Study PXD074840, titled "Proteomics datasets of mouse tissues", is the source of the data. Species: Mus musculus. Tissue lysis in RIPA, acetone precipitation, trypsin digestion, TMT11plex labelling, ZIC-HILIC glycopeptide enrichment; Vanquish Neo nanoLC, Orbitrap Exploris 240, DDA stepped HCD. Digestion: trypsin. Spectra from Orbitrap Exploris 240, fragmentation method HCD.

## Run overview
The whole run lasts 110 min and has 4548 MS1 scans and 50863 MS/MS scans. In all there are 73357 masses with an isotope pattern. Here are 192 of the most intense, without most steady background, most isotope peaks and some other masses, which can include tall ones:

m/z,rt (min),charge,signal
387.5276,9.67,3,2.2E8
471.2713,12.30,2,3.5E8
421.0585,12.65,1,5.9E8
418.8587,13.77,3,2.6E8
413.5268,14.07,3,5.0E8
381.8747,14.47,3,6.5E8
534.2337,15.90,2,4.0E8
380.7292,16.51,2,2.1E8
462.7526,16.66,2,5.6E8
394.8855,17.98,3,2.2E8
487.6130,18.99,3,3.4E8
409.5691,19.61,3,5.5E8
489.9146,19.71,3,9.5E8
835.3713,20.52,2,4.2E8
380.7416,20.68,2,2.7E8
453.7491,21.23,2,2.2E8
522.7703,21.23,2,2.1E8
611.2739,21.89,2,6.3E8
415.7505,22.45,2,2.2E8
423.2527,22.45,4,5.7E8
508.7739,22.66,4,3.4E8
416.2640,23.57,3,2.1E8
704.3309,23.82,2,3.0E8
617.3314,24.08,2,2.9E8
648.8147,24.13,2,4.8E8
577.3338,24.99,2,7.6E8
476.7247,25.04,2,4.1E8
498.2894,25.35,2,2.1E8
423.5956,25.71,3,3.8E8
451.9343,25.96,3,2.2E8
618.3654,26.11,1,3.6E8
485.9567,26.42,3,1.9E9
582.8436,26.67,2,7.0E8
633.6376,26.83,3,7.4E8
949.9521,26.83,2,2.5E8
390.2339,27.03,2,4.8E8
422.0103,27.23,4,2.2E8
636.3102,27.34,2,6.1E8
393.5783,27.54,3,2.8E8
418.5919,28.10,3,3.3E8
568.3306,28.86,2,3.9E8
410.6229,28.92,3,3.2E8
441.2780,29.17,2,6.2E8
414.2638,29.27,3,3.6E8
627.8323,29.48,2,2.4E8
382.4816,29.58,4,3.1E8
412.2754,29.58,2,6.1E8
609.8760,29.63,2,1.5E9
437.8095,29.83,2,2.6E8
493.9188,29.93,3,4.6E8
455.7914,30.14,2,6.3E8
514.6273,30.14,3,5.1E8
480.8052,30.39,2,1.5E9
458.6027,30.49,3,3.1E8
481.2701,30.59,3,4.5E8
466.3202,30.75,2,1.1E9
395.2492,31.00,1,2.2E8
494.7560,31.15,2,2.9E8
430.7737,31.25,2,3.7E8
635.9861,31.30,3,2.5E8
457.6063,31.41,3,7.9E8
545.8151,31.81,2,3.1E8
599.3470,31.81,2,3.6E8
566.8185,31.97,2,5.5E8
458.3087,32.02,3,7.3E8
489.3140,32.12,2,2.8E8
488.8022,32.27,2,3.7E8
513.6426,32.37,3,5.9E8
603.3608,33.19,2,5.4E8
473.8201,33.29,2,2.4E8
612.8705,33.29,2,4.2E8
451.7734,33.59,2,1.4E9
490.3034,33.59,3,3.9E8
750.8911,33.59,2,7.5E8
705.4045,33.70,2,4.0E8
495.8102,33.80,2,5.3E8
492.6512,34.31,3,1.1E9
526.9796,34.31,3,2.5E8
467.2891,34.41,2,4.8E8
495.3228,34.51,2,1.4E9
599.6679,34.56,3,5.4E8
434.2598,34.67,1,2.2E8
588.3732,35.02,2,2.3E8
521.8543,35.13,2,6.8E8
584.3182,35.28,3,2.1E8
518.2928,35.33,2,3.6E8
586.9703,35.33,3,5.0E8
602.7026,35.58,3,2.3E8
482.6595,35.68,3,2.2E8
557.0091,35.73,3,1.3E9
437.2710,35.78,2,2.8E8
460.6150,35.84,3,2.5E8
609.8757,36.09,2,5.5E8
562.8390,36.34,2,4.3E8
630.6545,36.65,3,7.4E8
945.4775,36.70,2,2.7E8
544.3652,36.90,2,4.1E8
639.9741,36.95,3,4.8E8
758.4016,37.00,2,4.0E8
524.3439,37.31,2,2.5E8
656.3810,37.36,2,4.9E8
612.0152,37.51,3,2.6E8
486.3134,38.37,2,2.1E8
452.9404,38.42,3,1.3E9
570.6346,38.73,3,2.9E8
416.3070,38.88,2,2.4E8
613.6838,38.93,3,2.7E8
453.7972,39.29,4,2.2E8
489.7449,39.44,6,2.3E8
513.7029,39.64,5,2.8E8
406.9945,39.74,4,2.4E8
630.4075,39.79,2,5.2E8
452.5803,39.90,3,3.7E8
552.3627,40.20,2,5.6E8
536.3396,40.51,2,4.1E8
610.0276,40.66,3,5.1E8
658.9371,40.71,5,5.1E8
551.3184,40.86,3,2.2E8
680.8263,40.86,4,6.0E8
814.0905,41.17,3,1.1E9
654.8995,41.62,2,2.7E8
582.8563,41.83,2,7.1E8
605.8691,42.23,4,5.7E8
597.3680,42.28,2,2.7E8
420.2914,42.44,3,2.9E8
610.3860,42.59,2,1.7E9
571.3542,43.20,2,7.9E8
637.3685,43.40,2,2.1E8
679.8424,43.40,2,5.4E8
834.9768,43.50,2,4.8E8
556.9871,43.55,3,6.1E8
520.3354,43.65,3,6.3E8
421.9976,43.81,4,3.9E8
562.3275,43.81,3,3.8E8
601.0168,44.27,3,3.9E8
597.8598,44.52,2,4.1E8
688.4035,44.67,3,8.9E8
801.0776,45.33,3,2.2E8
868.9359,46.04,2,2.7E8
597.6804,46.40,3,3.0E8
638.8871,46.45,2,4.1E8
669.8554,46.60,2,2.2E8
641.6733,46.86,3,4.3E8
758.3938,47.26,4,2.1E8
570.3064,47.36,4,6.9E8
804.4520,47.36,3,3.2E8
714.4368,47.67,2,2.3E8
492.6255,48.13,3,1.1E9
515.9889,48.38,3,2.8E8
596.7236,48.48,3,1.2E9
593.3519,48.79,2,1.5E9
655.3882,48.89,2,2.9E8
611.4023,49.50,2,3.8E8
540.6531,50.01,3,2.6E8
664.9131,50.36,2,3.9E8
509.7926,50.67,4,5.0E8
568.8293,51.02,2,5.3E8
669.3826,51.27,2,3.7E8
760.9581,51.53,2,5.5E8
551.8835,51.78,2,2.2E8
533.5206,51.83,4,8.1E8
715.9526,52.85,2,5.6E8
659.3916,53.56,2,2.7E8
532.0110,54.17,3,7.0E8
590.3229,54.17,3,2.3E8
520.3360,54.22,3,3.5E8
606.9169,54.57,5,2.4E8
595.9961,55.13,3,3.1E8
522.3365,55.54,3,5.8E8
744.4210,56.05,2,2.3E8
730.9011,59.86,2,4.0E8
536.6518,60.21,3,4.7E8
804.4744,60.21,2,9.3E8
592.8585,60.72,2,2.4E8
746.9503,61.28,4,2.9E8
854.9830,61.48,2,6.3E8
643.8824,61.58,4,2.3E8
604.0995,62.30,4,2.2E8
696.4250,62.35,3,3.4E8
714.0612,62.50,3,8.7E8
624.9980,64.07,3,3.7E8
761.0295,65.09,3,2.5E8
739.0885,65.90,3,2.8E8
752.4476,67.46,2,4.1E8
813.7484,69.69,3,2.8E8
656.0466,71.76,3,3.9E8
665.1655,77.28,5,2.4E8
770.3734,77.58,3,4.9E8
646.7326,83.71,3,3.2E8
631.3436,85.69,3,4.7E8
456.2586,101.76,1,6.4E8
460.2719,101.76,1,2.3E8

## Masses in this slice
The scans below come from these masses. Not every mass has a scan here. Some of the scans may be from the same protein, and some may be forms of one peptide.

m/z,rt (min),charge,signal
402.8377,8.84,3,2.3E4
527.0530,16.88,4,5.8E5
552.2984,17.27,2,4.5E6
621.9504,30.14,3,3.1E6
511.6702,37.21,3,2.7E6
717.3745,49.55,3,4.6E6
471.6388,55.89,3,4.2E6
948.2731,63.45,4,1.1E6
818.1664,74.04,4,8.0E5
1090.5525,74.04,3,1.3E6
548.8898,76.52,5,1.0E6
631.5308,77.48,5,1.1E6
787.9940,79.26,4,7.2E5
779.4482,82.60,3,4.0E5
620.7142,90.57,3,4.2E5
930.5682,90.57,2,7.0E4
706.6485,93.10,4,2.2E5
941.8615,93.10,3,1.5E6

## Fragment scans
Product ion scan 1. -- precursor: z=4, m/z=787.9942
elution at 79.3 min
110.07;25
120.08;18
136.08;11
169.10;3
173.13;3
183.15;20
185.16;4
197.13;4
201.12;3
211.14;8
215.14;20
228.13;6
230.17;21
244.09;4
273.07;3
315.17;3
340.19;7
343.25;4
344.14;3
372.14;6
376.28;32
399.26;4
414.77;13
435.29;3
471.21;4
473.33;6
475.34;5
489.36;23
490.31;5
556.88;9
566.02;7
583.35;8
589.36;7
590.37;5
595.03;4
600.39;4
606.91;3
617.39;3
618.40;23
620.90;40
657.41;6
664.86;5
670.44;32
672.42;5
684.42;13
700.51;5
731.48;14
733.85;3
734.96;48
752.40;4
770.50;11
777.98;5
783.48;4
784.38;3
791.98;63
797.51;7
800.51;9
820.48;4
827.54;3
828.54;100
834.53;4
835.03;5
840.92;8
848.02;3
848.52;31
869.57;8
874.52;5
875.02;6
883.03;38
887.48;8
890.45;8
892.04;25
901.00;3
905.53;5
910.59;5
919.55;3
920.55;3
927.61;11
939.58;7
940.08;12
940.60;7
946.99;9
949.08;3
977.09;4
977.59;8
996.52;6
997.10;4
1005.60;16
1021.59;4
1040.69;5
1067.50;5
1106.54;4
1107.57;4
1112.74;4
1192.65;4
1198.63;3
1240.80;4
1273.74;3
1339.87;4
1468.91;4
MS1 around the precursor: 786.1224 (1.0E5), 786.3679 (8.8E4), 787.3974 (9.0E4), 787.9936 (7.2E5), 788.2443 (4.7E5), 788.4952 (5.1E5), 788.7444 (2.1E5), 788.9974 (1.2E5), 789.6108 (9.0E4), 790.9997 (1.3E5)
ID: [TMT6plex]-IK[TMT6plex]PTTLQVENISIGGVLVPLELK[TMT6plex]
Assignment confidence: very strong
From: CB1 cannabinoid receptor-interacting protein 1 (Cnrip1, Q5M8N0)
Interpreted peaks: int. IS-CO 173.13; int. PL-CO 183.15; int. VP 197.13; int. IS 201.12; int. PL 211.14; int. QV 228.13; tag ion 230.17; int. EN 244.09; int. NIS 315.17; int. PLE 340.19; b1 343.25; y1 376.28; y5 2+ 414.77; y2 489.36; b6 2+ 556.88; y3-H2O 600.39; y3 618.40; b7 2+ 620.90; b8 2+ 670.44; b2 700.51; y4 731.48; b9 2+ 734.96; b10 2+ 791.98; y5 828.54; b11 2+ 848.52; b12-H2O 2+ 883.03; b12 2+ 892.04; y6 927.61; b13-H2O 2+ 939.58; b13-H2O 2+ isotope 940.08; b14 2+ 977.09; b14 2+ isotope 977.59; b15-NH3 2+ 997.10; b15 2+ 1005.60; y7 1040.69; b6 1112.74; b7 1240.80; b8 1339.87; b9 1468.91
Likely also present: [TMT6plex]-LGGSLIVAFEGSPV/2 at m/z 787.95, with y2 215.14; b5 657.41; b6 770.50; b7 869.57; b8 940.60; b11 1273.74

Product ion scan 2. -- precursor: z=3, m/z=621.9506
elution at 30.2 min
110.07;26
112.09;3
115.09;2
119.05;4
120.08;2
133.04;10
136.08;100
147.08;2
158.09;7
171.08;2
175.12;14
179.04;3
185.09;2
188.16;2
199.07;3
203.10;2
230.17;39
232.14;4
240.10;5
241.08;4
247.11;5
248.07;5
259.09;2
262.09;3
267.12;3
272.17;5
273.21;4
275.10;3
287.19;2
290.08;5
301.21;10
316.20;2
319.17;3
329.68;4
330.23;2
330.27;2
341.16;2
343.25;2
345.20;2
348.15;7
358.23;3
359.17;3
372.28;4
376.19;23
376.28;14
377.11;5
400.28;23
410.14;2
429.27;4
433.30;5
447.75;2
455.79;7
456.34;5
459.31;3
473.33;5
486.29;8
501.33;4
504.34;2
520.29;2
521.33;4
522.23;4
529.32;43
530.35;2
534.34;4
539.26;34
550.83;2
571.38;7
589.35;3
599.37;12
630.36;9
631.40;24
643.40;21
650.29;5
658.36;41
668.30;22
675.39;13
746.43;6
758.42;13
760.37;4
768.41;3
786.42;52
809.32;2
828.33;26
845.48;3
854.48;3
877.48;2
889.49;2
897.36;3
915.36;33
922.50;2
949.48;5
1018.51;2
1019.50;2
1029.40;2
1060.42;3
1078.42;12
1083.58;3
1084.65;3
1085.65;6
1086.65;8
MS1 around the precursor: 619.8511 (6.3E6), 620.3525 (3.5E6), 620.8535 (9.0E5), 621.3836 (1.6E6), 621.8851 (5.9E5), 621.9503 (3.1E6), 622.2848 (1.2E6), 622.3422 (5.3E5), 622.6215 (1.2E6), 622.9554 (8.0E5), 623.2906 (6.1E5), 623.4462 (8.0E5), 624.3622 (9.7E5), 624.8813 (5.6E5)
ID: [TMT6plex]-AVEEQYSC[Carbamidomethyl]EYGSGR
Assignment confidence: very strong
From: Solute carrier family 25 member 3 (Slc25a3, G5E902)
Interpreted peaks: imm R-NH3 112.09; imm C(cam) 133.04; imm Y 136.08; y1-NH3 158.09; y1 175.12; tag ion 230.17; y2 232.14; int. EE-H2O 241.08; int. SC[Carbamidomethyl] 248.07; int. EE 259.09; int. C[Carbamidomethyl]E-CO 262.09; a1 273.21; int. C[Carbamidomethyl]E 290.08; b1 301.21; y3 319.17; y4-NH3 359.17; a2 372.28; y4 376.19; int. SC[Carbamidomethyl]E 377.11; b2 400.28; a3 501.33; y5-NH3 522.23; b3 529.32; y5 539.26; a4 630.36; y6-H2O 650.29; b4 658.36; y6 668.30; a5 758.42; b5-H2O 768.41; b5 786.42; y7 828.33; y8-H2O 897.36; y8 915.36; b6 949.48; b7-H2O 1018.51; b7-H2O isotope 1019.50; y9-H2O 1060.42; y9 1078.42

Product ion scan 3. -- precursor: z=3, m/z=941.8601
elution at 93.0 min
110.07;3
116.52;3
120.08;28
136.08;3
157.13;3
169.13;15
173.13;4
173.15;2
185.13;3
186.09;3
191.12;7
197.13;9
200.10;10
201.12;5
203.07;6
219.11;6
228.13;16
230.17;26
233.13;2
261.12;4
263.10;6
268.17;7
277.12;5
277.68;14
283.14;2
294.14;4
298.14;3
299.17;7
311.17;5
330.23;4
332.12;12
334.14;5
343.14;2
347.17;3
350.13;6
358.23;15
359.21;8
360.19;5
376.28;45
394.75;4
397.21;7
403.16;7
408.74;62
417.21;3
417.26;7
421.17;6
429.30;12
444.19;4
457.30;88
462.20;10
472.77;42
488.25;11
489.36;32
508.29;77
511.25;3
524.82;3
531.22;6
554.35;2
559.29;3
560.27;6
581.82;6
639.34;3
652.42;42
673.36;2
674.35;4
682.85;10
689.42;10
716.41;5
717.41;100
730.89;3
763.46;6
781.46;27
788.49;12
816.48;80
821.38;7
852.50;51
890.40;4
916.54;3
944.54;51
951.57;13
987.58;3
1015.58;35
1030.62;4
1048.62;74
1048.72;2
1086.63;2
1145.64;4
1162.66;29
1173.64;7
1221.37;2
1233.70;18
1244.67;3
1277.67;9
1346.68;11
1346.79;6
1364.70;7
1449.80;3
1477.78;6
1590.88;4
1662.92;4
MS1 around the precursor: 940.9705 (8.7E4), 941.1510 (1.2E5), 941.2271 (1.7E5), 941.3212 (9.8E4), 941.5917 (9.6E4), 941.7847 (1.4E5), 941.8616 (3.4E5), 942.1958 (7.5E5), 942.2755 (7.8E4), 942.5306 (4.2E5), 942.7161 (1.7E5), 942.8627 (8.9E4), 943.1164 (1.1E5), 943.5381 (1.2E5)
ID: [TMT6plex]-GAVPYVQAFDSLLANPVAEYLK[TMT6plex]
Assignment confidence: very strong
From: Adenylyl cyclase-associated protein 1 (Cap1, P40124)
Interpreted peaks: imm F 120.08; imm Y 136.08; int. LA-CO 157.13; int. VP-CO 169.13; int. SL-CO 173.13; int. LA 185.13; int. AN 186.09; int. AF-CO 191.12; int. VP 197.13; int. QA 200.10; int. SL 201.12; int. DS 203.07; int. AF 219.11; int. VQ 228.13; tag ion 230.17; int. PY-CO 233.13; int. PY 261.12; int. FD 263.10; int. AVP 268.17; int. ANP 283.14; int. VQA 299.17; int. NPV 311.17; a2 330.23; int. FDS-H2O 332.12; int. AFD 334.14; int. QAF 347.17; int. FDS 350.13; b2 358.23; int. VPY 360.19; y1 376.28; int. PVAE 397.21; int. AFDS 421.17; a3 429.30; b3 457.30; int. QAFD 462.20; int. PYVQ 488.25; y2 489.36; y7 2+ 524.82; b4 554.35; int. PYVQA 559.29; int. PVAEY 560.27; y3 652.42; int. PVAEYL 673.36; a5 689.42; b5 717.41; y4-H2O 763.46; y4 781.46; a6 788.49; b6 816.48; y5 852.50; a7 916.54; b7 944.54; y6 951.57; a8 987.58; b8 1015.58; y7-H2O 1030.62; y7 1048.62; y8-NH3 1145.64; y9 1233.70; b10 1277.67; y10 1346.79; b11 1364.70; a12 1449.80; b12 1477.78; b13 1590.88

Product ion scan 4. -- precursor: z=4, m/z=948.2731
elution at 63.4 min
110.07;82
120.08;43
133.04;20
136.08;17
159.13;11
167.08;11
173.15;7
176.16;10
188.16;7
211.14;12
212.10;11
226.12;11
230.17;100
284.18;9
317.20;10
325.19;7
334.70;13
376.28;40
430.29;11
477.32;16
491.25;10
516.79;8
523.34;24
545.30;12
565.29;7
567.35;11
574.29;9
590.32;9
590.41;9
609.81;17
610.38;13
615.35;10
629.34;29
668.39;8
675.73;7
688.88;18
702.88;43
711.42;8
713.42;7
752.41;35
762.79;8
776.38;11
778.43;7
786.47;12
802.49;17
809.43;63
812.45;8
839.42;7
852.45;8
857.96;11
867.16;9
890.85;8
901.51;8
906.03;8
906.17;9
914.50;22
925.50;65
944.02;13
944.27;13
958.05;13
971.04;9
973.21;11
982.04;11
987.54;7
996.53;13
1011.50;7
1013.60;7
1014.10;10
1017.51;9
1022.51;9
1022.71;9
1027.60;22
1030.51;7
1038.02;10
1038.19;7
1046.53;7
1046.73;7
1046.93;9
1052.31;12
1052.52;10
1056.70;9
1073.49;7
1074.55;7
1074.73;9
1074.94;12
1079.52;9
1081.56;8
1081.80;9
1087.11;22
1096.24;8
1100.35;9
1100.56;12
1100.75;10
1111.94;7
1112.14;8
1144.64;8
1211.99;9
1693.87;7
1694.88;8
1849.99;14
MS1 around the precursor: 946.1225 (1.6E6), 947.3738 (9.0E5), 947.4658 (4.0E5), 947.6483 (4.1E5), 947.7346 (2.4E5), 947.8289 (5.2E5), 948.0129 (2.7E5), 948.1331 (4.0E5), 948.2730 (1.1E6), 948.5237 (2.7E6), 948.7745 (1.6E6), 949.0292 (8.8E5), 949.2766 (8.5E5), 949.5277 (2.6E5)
ID: [TMT6plex]-DSENK[TMT6plex]GPAFVNPLIPENK[TMT6plex]EEEELFK[TMT6plex]
Assignment confidence: very strong
From: Acyl-coenzyme A thioesterase 9, mitochondrial (Acot9, Q9R0X4)
Interpreted peaks: imm F 120.08; int. GPA 226.12; tag ion 230.17; a1 317.20; int. NPL 325.19; y1 376.28; b5 2+ 516.79; y2 523.34; b6 2+ 545.30; b8 2+ 629.34; b9 2+ 702.88; b10 2+ 752.41; b11 2+ 809.43; y9 2+ 812.45; b12 2+ 857.96; b13 2+ 914.50; y11 2+ 925.50; prec-NH3 4+ 944.02; prec-NH3 4+ isotope 944.27; b14 2+ 971.04; y12 2+ 982.04; y14 2+ 1087.11; y11 1849.99

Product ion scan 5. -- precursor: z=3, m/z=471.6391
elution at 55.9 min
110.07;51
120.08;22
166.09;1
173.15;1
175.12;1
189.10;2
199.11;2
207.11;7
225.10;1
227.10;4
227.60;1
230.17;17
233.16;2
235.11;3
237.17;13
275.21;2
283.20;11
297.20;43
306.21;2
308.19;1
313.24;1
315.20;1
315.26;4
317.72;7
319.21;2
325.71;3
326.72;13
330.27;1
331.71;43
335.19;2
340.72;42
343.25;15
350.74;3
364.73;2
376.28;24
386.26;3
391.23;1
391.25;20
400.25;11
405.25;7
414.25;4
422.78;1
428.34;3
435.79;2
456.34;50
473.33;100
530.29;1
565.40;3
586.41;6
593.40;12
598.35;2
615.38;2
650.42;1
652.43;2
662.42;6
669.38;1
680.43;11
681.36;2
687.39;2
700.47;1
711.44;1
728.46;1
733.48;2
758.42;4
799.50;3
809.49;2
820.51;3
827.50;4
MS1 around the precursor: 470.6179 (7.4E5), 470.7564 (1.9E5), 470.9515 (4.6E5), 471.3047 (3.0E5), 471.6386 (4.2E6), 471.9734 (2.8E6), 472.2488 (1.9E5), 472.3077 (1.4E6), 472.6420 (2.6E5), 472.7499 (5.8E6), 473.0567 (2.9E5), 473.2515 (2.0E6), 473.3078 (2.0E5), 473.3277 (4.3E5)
ID: [TMT6plex]-LLHSFLPK[TMT6plex]
Assignment confidence: very strong
From: Acyl-coenzyme A thioesterase 9, mitochondrial (Acot9, Q9R0X4) (or a close relative)
Interpreted peaks: imm H 110.07; imm F 120.08; int. SF-CO 207.11; int. HS 225.10; tag ion 230.17; int. SF 235.11; y2 2+ 237.17; b3 2+ 297.20; a1 315.26; b4-H2O 2+ 331.71; b4 2+ 340.72; b1 343.25; y1 376.28; b5-H2O 2+ 405.25; b5 2+ 414.25; a2 428.34; b2 456.34; y2 473.33; a3 565.40; y3 586.41; b3 593.40; a4 652.43; b4-H2O 662.42; b4 680.43; y4 733.48; a5 799.50; b5-H2O 809.49; y5 820.51; b5 827.50

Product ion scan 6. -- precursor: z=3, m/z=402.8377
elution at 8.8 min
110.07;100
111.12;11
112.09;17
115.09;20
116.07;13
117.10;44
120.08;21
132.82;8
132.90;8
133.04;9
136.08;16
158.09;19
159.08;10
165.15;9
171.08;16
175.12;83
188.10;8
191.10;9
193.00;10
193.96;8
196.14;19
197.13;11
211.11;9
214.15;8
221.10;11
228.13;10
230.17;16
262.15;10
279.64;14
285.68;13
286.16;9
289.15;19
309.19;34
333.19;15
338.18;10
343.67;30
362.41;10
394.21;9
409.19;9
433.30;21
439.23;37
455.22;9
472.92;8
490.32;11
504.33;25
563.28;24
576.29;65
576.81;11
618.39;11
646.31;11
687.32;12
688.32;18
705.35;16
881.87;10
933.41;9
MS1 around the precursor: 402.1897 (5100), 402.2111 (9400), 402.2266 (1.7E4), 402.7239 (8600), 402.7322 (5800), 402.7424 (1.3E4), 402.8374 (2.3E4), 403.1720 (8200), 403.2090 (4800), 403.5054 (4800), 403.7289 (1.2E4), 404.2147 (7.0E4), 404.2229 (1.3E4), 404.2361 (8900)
ID: unknown

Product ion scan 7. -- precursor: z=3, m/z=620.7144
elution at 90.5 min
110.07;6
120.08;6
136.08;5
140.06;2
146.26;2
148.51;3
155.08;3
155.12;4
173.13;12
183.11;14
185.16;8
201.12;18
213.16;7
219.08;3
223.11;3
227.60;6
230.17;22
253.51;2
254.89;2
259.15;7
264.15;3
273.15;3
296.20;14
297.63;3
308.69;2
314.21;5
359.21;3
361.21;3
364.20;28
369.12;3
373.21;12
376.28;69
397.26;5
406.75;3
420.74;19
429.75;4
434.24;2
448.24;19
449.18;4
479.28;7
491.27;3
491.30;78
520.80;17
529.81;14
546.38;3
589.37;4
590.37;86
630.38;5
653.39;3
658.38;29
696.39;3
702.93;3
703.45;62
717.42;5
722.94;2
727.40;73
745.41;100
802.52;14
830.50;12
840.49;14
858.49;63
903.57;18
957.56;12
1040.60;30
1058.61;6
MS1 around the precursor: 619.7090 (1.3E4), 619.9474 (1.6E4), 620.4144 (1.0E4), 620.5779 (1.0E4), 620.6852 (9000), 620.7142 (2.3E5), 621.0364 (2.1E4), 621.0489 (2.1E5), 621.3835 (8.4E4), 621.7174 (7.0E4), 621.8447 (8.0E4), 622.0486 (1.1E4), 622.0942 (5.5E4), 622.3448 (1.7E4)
ID: [TMT6plex]-MSPLSIVTVLVDK[TMT6plex]
Assignment confidence: very strong
From: Acyl-coenzyme A thioesterase 9, mitochondrial (Acot9, Q9R0X4)
Interpreted peaks: int. LS-CO 173.13; int. LS-H2O 183.11; int. IV-CO 185.16; int. LS 201.12; int. IV 213.16; tag ion 230.17; int. LSI-H2O 296.20; int. LSI 314.21; b1 361.21; y1 376.28; b2 448.24; y2 491.30; y3 590.37; a4 630.38; b4 658.38; y4 703.45; a5 717.42; b5-H2O 727.40; b5 745.41; y5 802.52; a6 830.50; b6-H2O 840.49; b6 858.49; y6 903.57; b7 957.56; b8-H2O 1040.60; b8 1058.61

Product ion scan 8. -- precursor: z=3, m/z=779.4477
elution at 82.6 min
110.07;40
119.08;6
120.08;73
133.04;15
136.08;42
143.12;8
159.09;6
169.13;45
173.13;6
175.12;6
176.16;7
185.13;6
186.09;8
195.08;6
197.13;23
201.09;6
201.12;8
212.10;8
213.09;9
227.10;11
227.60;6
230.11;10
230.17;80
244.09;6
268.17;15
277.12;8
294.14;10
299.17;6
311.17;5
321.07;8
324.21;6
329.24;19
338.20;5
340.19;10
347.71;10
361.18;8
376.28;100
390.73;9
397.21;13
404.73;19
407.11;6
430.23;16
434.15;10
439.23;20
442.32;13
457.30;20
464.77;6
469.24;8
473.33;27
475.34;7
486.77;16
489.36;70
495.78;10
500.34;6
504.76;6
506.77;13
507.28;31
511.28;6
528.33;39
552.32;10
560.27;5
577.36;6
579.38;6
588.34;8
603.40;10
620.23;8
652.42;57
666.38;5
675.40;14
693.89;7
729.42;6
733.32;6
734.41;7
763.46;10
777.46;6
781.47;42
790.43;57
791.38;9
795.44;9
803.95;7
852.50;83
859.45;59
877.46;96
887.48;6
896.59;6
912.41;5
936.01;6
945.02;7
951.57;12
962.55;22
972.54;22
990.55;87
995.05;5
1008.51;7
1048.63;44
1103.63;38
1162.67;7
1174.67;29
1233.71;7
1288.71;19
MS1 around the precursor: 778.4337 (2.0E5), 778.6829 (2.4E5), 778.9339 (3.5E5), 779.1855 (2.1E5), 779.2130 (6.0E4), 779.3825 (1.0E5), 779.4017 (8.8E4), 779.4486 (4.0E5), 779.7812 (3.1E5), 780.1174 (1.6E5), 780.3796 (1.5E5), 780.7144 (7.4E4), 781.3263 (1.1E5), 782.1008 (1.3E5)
Compared with scan 3, the neutral mass is about 487.24 Da lighter. Shared peaks include that scan's y1, y2, y3, y4, y5, y6, y7 and y9. Moved by the same mass: that scan's b6 to 329.24 (b1 here), b7 to 457.30 (b2 here), b8 to 528.33 (b3 here), b10 to 790.43 (b5 here), b11 to 877.46 (b6 here).
ID: [TMT6plex]-VQAFDSLLANPVAEYLK[TMT6plex]
Assignment confidence: very strong
From: Adenylyl cyclase-associated protein 1 (Cap1, P40124)
Interpreted peaks: imm F 120.08; imm Y 136.08; int. PV-CO 169.13; int. SL-CO 173.13; int. LA 185.13; int. AN 186.09; int. PV 197.13; int. AE 201.09; int. SL 201.12; int. NP 212.10; tag ion 230.17; int. PVA 268.17; int. LAN 299.17; int. NPV 311.17; b1 329.24; y1 376.28; int. PVAE 397.21; b2 457.30; y2 489.36; a3 500.34; b3 528.33; int. PVAEY 560.27; y3 652.42; b4 675.40; y4-H2O 763.46; y4 781.47; b5 790.43; y5 852.50; b6-H2O 859.45; b6 877.46; y6 951.57; a7 962.55; b7-H2O 972.54; b7 990.55; y7 1048.63; b8 1103.63; y8 1162.67; b9 1174.67; y9 1233.71; b10 1288.71

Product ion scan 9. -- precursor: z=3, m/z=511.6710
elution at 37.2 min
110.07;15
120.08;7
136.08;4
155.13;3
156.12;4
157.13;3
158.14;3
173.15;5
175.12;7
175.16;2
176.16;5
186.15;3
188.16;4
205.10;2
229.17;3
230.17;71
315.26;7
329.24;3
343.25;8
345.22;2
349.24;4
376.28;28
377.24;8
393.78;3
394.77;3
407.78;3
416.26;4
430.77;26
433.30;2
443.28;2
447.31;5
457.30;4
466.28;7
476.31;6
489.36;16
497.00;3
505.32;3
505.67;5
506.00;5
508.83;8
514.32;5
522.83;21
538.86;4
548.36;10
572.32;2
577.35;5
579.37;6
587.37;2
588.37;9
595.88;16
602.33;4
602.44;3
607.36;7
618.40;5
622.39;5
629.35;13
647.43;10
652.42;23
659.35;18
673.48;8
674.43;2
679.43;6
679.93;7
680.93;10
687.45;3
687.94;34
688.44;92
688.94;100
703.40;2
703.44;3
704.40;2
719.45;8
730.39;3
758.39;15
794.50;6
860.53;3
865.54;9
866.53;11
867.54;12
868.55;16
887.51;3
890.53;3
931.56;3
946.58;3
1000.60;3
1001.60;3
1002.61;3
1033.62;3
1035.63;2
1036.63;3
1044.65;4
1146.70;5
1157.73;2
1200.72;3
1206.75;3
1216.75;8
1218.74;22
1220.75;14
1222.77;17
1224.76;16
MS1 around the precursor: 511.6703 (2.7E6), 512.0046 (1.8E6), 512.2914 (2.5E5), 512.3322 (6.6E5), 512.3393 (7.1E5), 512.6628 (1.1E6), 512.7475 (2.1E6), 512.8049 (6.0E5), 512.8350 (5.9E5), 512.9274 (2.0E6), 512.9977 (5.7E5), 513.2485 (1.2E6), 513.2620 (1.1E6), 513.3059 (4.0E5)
ID: [TMT6plex]-LNK[TMT6plex]TELK[TMT6plex]
Assignment confidence: strong
Interpreted peaks: tag ion 230.17; a1 315.26; b1 343.25; y1 376.28; b3 2+ 407.78; b2 457.30; y2 489.36; prec-H2O 3+ 505.67; prec-NH3 3+ 506.00; b5 2+ 522.83; y5 2+ 538.86; b6 2+ 579.37; y6-NH3 2+ 587.37; y6 2+ 595.88; y3 618.40; y4 719.45; b5 1044.65; b6 1157.73
Likely also present: [TMT6plex]-K[TMT6plex]ASDALLK[TMT6plex]/3 at m/z 511.67, with y3 602.44; y4 673.48; b4 860.53; b5 931.56; y7 946.58

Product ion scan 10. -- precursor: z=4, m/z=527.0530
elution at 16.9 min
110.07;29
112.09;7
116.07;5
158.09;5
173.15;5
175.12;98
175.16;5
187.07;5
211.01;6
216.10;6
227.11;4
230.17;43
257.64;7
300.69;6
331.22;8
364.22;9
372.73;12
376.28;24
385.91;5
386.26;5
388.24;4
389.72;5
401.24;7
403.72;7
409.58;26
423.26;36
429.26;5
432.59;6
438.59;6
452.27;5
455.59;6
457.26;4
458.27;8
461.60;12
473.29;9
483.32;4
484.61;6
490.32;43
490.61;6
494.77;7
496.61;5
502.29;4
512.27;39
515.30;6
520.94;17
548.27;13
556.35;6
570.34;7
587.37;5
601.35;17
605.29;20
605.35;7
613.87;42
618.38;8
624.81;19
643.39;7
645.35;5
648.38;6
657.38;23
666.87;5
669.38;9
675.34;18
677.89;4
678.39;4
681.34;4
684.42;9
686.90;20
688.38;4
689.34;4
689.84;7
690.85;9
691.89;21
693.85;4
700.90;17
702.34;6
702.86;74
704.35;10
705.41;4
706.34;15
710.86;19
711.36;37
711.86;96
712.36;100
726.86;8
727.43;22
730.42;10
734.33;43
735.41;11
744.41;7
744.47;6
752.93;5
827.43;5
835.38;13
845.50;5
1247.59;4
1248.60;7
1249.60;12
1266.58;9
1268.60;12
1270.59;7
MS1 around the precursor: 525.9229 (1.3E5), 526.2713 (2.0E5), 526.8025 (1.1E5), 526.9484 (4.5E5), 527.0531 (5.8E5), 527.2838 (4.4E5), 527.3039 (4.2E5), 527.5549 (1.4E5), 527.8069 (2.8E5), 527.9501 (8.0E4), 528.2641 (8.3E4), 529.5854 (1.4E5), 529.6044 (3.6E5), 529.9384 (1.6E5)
ID: [TMT6plex]-K[TMT6plex]RPAAEDSSSQNK[TMT6plex]
Assignment confidence: very strong
From: Cyclin-dependent kinase inhibitor 1B (Cdkn1b, P46414)
Interpreted peaks: imm R-NH3 112.09; tag ion 230.17; y1 376.28; b7 3+ 409.58; b8 3+ 438.59; y2-NH3 473.29; b5-NH3 2+ 483.32; y2 490.32; b10 3+ 496.61; b6 2+ 556.35; y3-NH3 601.35; b7-NH3 2+ 605.35; b7 2+ 613.87; y3 618.38; b8-H2O 2+ 648.38; b8 2+ 657.38; y4-NH3 688.38; b9-H2O 2+ 691.89; b9 2+ 700.90; y4 705.41; b10-H2O 2+ 735.41; b10 2+ 744.41

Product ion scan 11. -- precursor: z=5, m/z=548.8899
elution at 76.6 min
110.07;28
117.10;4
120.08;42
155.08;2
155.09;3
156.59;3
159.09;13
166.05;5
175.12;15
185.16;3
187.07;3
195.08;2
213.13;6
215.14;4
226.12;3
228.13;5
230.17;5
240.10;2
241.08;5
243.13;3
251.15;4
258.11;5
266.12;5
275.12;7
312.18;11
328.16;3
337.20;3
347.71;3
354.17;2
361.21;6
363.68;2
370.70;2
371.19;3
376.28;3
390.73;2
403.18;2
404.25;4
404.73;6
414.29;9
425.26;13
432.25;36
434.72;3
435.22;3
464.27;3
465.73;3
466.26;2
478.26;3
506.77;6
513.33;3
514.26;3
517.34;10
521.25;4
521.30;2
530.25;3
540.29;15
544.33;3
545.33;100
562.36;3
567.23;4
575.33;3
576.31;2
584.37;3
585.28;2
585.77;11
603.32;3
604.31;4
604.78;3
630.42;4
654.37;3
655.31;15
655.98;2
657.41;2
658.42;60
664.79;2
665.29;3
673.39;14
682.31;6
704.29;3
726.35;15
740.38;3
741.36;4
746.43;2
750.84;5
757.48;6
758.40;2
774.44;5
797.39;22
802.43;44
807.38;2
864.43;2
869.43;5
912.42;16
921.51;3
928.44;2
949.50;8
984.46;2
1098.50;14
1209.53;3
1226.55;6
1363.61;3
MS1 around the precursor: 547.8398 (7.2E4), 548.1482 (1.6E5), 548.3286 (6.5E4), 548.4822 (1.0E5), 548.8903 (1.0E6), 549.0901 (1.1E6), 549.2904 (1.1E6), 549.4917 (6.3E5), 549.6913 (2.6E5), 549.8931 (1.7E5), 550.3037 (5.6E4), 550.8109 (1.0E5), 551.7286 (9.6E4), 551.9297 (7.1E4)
ID: [TMT6plex]-MALLVQELLHHQWDAADDIHR
Assignment confidence: very strong
From: Steroid receptor RNA activator 1 (Sra1, Q80VJ2)
Interpreted peaks: imm H 110.07; y2 2+ 156.59; imm W 159.09; y1 175.12; int. DA 187.07; y3 2+ 213.13; int. EL-CO 215.14; int. VQ 228.13; tag ion 230.17; int. QE-H2O 240.10; int. EL 243.13; int. LH 251.15; int. QE 258.11; int. HQ 266.12; int. HH 275.12; y2 312.18; y5 2+ 328.16; b1 361.21; y6 2+ 363.68; int. QEL 371.19; int. HHQ 403.18; a2 404.25; y3 425.26; b2 432.25; a3 517.34; y4 540.29; b3 545.33; int. HQWD 567.23; y10-H2O 2+ 604.78; a4 630.42; y5 655.31; b4 658.42; y11 2+ 682.31; y6 726.35; y12 2+ 750.84; b5 757.48; y7 797.39; y13 2+ 807.38; y8 912.42; y15 2+ 928.44; y9 1098.50; y10-NH3 1209.53; y10 1226.55; y11 1363.61

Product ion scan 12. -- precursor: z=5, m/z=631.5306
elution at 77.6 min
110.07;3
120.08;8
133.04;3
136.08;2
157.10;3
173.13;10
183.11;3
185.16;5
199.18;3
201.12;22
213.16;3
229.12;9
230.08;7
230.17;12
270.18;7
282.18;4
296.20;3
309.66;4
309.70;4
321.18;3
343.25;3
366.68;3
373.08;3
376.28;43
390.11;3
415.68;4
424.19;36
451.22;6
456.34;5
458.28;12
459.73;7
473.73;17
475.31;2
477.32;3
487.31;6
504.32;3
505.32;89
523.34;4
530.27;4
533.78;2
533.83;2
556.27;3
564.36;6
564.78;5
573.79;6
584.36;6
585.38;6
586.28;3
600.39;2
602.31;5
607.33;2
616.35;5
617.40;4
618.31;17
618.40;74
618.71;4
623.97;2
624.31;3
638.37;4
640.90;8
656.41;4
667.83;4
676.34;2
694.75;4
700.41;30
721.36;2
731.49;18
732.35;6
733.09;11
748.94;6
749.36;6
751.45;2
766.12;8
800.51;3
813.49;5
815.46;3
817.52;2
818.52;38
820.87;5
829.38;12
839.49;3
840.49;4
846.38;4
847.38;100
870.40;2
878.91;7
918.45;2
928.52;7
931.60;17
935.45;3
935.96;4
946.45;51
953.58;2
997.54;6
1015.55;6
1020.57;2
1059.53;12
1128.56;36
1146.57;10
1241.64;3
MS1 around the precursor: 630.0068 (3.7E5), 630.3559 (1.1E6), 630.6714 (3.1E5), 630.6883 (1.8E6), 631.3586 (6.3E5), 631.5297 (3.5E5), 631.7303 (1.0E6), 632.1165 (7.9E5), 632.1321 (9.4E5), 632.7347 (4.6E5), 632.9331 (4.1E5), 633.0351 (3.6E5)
ID: [TMT6plex]-ILEDLDSLGVLVC[Carbamidomethyl]YMHNHNHSTK[TMT6plex]
Assignment confidence: very strong
From: Acyl-coenzyme A thioesterase 9, mitochondrial (Acot9, Q9R0X4)
Interpreted peaks: imm H 110.07; imm C(cam) 133.04; imm Y 136.08; tag ion 230.17; b1 343.25; y1 376.28; b2 456.34; y2 477.32; y7 2+ 533.78; y3 564.36; b3 585.38; y12 3+ 586.28; y8 2+ 602.31; y13 3+ 623.97; y13 3+ isotope 624.31; y9 2+ 667.83; b4 700.41; y10 2+ 749.36; b5 813.49; y5 815.46; y11-NH3 2+ 820.87; y11 2+ 829.38; y12-NH3 2+ 870.40; y12 2+ 878.91; b6 928.52; y13 2+ 935.45; y13 2+ isotope 935.96; b7-H2O 997.54; b7 1015.55

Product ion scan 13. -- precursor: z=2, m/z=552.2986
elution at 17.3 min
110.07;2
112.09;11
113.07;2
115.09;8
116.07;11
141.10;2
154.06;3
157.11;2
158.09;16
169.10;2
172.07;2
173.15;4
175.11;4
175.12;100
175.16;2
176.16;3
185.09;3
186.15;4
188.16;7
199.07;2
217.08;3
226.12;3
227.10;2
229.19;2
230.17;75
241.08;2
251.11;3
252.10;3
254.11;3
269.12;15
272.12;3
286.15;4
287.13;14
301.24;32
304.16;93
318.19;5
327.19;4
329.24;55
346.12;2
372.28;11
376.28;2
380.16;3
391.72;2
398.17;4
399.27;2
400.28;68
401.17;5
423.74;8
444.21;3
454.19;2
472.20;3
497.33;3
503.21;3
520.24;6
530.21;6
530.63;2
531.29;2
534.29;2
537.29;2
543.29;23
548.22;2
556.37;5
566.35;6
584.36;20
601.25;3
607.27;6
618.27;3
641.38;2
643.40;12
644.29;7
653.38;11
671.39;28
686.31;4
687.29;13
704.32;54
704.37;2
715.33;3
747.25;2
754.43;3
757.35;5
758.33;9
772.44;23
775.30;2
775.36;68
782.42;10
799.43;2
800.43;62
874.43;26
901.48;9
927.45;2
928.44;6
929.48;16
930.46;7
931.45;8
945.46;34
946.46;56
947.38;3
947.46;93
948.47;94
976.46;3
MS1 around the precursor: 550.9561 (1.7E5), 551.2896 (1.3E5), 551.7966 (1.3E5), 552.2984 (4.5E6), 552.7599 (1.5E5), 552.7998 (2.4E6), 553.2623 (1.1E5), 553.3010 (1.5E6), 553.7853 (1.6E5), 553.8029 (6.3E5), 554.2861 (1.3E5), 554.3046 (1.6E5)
ID: [TMT6plex]-VAPSSEER
Assignment confidence: very strong
From: Acyl-coenzyme A thioesterase 9, mitochondrial (Acot9, Q9R0X4) (or a close relative)
Interpreted peaks: imm R-NH3 112.09; int. AP-CO 141.10; y1-H2O 157.11; y1-NH3 158.09; int. AP 169.10; y1 175.12; int. PS 185.09; int. SE-H2O 199.07; int. SE 217.08; tag ion 230.17; int. PSS-H2O 254.11; int. PSS 272.12; y2-H2O 286.15; y2-NH3 287.13; a1 301.24; y2 304.16; b1 329.24; int. SEE 346.12; a2 372.28; b2 400.28; int. PSSE 401.17; b3 497.33; y4-NH3 503.21; y4 520.24; int. PSSEE 530.21; prec-H2O 2+ 543.29; a4 556.37; b4-H2O 566.35; b4 584.36; y5 607.27; a5 643.40; b5-H2O 653.38; b5 671.39; y6-H2O 686.31; y6-NH3 687.29; y6 704.32; y7-H2O 757.35; y7-NH3 758.33; a6 772.44; y7 775.36; b6-H2O 782.42; b6 800.43; a7 901.48; b7 929.48

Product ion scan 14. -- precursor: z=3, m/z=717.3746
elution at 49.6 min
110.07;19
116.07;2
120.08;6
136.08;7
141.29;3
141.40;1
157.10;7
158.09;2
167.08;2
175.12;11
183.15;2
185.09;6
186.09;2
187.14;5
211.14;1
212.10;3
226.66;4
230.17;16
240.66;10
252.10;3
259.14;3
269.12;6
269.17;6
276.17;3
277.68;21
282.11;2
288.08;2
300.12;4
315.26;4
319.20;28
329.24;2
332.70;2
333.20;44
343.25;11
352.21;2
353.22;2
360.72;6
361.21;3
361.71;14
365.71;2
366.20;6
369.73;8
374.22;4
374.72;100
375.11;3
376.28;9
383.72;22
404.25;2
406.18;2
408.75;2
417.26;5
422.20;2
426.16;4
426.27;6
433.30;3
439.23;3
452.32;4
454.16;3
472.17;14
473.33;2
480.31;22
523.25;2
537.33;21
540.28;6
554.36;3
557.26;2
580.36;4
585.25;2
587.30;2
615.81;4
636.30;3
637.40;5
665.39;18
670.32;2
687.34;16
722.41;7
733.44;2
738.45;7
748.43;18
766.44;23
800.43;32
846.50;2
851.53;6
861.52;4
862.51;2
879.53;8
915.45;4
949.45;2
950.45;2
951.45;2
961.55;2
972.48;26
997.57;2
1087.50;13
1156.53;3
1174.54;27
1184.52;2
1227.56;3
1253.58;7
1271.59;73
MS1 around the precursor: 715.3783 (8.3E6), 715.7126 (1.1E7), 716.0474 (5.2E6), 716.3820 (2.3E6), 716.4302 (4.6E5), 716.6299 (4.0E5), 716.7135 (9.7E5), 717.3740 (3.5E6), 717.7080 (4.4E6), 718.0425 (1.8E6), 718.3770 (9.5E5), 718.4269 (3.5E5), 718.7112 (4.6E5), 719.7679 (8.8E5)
ID: [TMT6plex]-IHGQTIPSDGDIFTYTR
Assignment confidence: very strong
From: Aldehyde dehydrogenase 1A1 (Aldh1a1, P24549)
Interpreted peaks: imm H 110.07; imm F 120.08; imm Y 136.08; int. PS-CO 157.10; y1-NH3 158.09; int. PS-H2O 167.08; y1 175.12; int. IP-CO 183.15; int. PS 185.09; int. GQ 186.09; int. IP 211.14; tag ion 230.17; b2 2+ 240.66; y2-NH3 259.14; b3 2+ 269.17; y2 276.17; int. PSD-H2O 282.11; int. DGD 288.08; int. PSD 300.12; a1 315.26; b4 2+ 333.20; b1 343.25; b5-H2O 2+ 374.72; int. SDGD 375.11; b5 2+ 383.72; y3-NH3 422.20; y3 439.23; a2 452.32; int. PSDGD 472.17; b2 480.31; y4-NH3 523.25; b3 537.33; y4 540.28; int. PSDGDI 585.25; y11 2+ 636.30; a4 637.40; b4 665.39; y5-NH3 670.32; y5 687.34; a5 738.45; b5-H2O 748.43; b5 766.44; y6 800.43; a6 851.53; b6-H2O 861.52; b6 879.53; y7 915.45; y8 972.48; y9 1087.50; y10-H2O 1156.53; y10 1174.54; y11-H2O 1253.58; y11 1271.59

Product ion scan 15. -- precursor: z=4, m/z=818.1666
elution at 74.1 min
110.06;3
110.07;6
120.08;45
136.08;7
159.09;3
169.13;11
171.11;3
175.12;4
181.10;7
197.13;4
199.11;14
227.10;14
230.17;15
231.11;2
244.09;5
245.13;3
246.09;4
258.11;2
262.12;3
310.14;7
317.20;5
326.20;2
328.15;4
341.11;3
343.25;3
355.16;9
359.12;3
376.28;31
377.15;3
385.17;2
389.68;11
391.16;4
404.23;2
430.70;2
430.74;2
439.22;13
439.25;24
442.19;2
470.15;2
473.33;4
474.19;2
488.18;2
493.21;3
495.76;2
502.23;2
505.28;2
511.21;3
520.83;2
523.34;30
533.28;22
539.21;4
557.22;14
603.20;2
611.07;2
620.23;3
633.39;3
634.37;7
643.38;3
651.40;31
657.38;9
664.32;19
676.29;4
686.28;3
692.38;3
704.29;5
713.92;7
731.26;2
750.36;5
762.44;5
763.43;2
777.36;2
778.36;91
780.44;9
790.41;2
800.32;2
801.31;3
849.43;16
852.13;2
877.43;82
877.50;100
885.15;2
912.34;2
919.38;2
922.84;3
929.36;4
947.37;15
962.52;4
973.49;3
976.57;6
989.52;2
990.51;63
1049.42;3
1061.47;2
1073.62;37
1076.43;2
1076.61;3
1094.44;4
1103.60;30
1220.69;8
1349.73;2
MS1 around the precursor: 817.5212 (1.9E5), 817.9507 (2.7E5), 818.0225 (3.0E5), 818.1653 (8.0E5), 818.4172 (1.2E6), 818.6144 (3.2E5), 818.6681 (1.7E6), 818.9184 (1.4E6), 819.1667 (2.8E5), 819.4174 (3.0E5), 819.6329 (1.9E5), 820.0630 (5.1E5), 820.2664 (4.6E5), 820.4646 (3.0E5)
ID: [TMT6plex]-SSEMNVLIPTEGGDFNEFPVPEQFK[TMT6plex]
Assignment confidence: very strong
From: Adenylyl cyclase-associated protein 1 (Cap1, P40124)
Interpreted peaks: imm F 120.08; int. PV-CO 169.13; int. PT-CO 171.11; int. PT-H2O 181.10; int. PV 197.13; int. PT 199.11; int. PE 227.10; tag ion 230.17; int. NE 244.09; int. FP 245.13; int. MN 246.09; int. EQ 258.11; int. FN 262.12; int. PTE-H2O 310.14; b1 317.20; y3 2+ 326.20; int. PTE 328.15; int. PEQ 355.16; int. EGGD 359.12; y1 376.28; int. DFN 377.15; int. PTEG 385.17; int. FNE 391.16; b2 404.23; y5-NH3 2+ 430.74; y5 2+ 439.25; int. PTEGG 442.19; int. PEQF 502.23; a3 505.28; y2 523.34; b3 533.28; int. PTEGGD 557.22; y3-H2O 633.39; y3-NH3 634.37; y3 651.40; b4 664.32; a5 750.36; b5 778.36; y4 780.44; a6 849.43; b6 877.43; y5 877.50; a7 962.52; b7-NH3 973.49; y6 976.57; b7 990.51; y7 1073.62; b8 1103.60; y8 1220.69; y9 1349.73

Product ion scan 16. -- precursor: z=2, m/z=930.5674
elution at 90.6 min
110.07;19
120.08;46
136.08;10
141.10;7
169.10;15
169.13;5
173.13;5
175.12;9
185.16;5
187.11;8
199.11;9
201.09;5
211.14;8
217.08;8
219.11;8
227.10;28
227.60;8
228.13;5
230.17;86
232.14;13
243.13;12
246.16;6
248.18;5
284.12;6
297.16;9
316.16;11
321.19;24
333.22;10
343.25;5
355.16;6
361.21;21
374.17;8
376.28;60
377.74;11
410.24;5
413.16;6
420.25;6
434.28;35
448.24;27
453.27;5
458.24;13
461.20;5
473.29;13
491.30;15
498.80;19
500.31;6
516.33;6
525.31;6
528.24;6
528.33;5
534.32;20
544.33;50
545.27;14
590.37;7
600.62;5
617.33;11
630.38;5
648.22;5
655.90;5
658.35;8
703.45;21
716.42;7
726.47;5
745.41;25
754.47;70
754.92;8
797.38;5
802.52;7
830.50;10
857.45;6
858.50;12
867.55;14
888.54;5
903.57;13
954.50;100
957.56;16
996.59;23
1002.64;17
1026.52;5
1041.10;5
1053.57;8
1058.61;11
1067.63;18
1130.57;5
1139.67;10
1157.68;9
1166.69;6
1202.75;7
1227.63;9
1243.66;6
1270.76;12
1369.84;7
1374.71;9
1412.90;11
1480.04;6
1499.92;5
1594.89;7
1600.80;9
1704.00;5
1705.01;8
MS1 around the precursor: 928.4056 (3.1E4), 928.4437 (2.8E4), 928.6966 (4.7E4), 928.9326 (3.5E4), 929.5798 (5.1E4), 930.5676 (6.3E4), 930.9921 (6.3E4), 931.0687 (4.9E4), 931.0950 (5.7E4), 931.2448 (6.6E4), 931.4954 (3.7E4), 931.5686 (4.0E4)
The same neutral mass as scan 7, at another charge and at about the same time. The peaks in common include that scan's b7, b8, y1, y2, y3, y4, y5 and y6.
ID: [TMT6plex]-MSPLSIVTVLVDK[TMT6plex]
Assignment confidence: very strong
From: Acyl-coenzyme A thioesterase 9, mitochondrial (Acot9, Q9R0X4)
Interpreted peaks: tag ion 230.17; a1 333.22; b1 361.21; y1 376.28; a2 420.25; b2 448.24; y2-H2O 473.29; y2 491.30; y3 590.37; y4 703.45; b5 745.41; y5 802.52; a6 830.50; b6 858.50; y6 903.57; b7 957.56; y7 1002.64; b8 1058.61; b9-H2O 1139.67; b9 1157.68; y9 1202.75; b10 1270.76; b11 1369.84; y11 1412.90; y12 1499.92

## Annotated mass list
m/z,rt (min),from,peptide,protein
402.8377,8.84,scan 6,unknown,-
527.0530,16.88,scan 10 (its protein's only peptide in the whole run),[TMT6plex]-K[TMT6plex]RPAAEDSSSQNK[TMT6plex],Cdkn1b (rests on one peptide)
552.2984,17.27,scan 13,[TMT6plex]-VAPSSEER,Acot9 (or a close relative)
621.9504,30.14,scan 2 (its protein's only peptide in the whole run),[TMT6plex]-AVEEQYSC[Carbamidomethyl]EYGSGR,Slc25a3 (rests on one peptide)
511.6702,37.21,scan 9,[TMT6plex]-LNK[TMT6plex]TELK[TMT6plex],-
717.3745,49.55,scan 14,[TMT6plex]-IHGQTIPSDGDIFTYTR,Aldh1a1
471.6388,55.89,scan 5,[TMT6plex]-LLHSFLPK[TMT6plex],Acot9 (or a close relative)
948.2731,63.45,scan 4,[TMT6plex]-DSENK[TMT6plex]GPAFVNPLIPENK[TMT6plex]EEEELFK[TMT6plex],Acot9
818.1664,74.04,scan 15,[TMT6plex]-SSEMNVLIPTEGGDFNEFPVPEQFK[TMT6plex],Cap1
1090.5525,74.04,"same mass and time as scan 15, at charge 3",[TMT6plex]-SSEMNVLIPTEGGDFNEFPVPEQFK[TMT6plex],Cap1
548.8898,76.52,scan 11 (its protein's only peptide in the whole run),[TMT6plex]-MALLVQELLHHQWDAADDIHR,Sra1 (rests on one peptide)
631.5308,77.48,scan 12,[TMT6plex]-ILEDLDSLGVLVC[Carbamidomethyl]YMHNHNHSTK[TMT6plex],Acot9
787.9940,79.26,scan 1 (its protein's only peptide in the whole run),[TMT6plex]-IK[TMT6plex]PTTLQVENISIGGVLVPLELK[TMT6plex],Cnrip1 (rests on one peptide)
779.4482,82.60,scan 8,[TMT6plex]-VQAFDSLLANPVAEYLK[TMT6plex],Cap1
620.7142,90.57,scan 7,[TMT6plex]-MSPLSIVTVLVDK[TMT6plex],Acot9
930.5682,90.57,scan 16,[TMT6plex]-MSPLSIVTVLVDK[TMT6plex],Acot9
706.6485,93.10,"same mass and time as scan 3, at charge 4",[TMT6plex]-GAVPYVQAFDSLLANPVAEYLK[TMT6plex],Cap1
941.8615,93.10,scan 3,[TMT6plex]-GAVPYVQAFDSLLANPVAEYLK[TMT6plex],Cap1

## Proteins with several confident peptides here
- Scans 3, 8 and 15: 3 peptides of Adenylyl cyclase-associated protein 1 (Cap1, P40124). These scans cover residues 38-59 and 433-457 of its 474 residues.
- Scans 4, 5, 7, 12, 13 and 16: 5 peptides of Acyl-coenzyme A thioesterase 9, mitochondrial (Acot9, Q9R0X4). These scans cover residues 65-72, 115-150, 207-231 and 251-258 of its 439 residues. 2 of the peptides could also come from a close relative.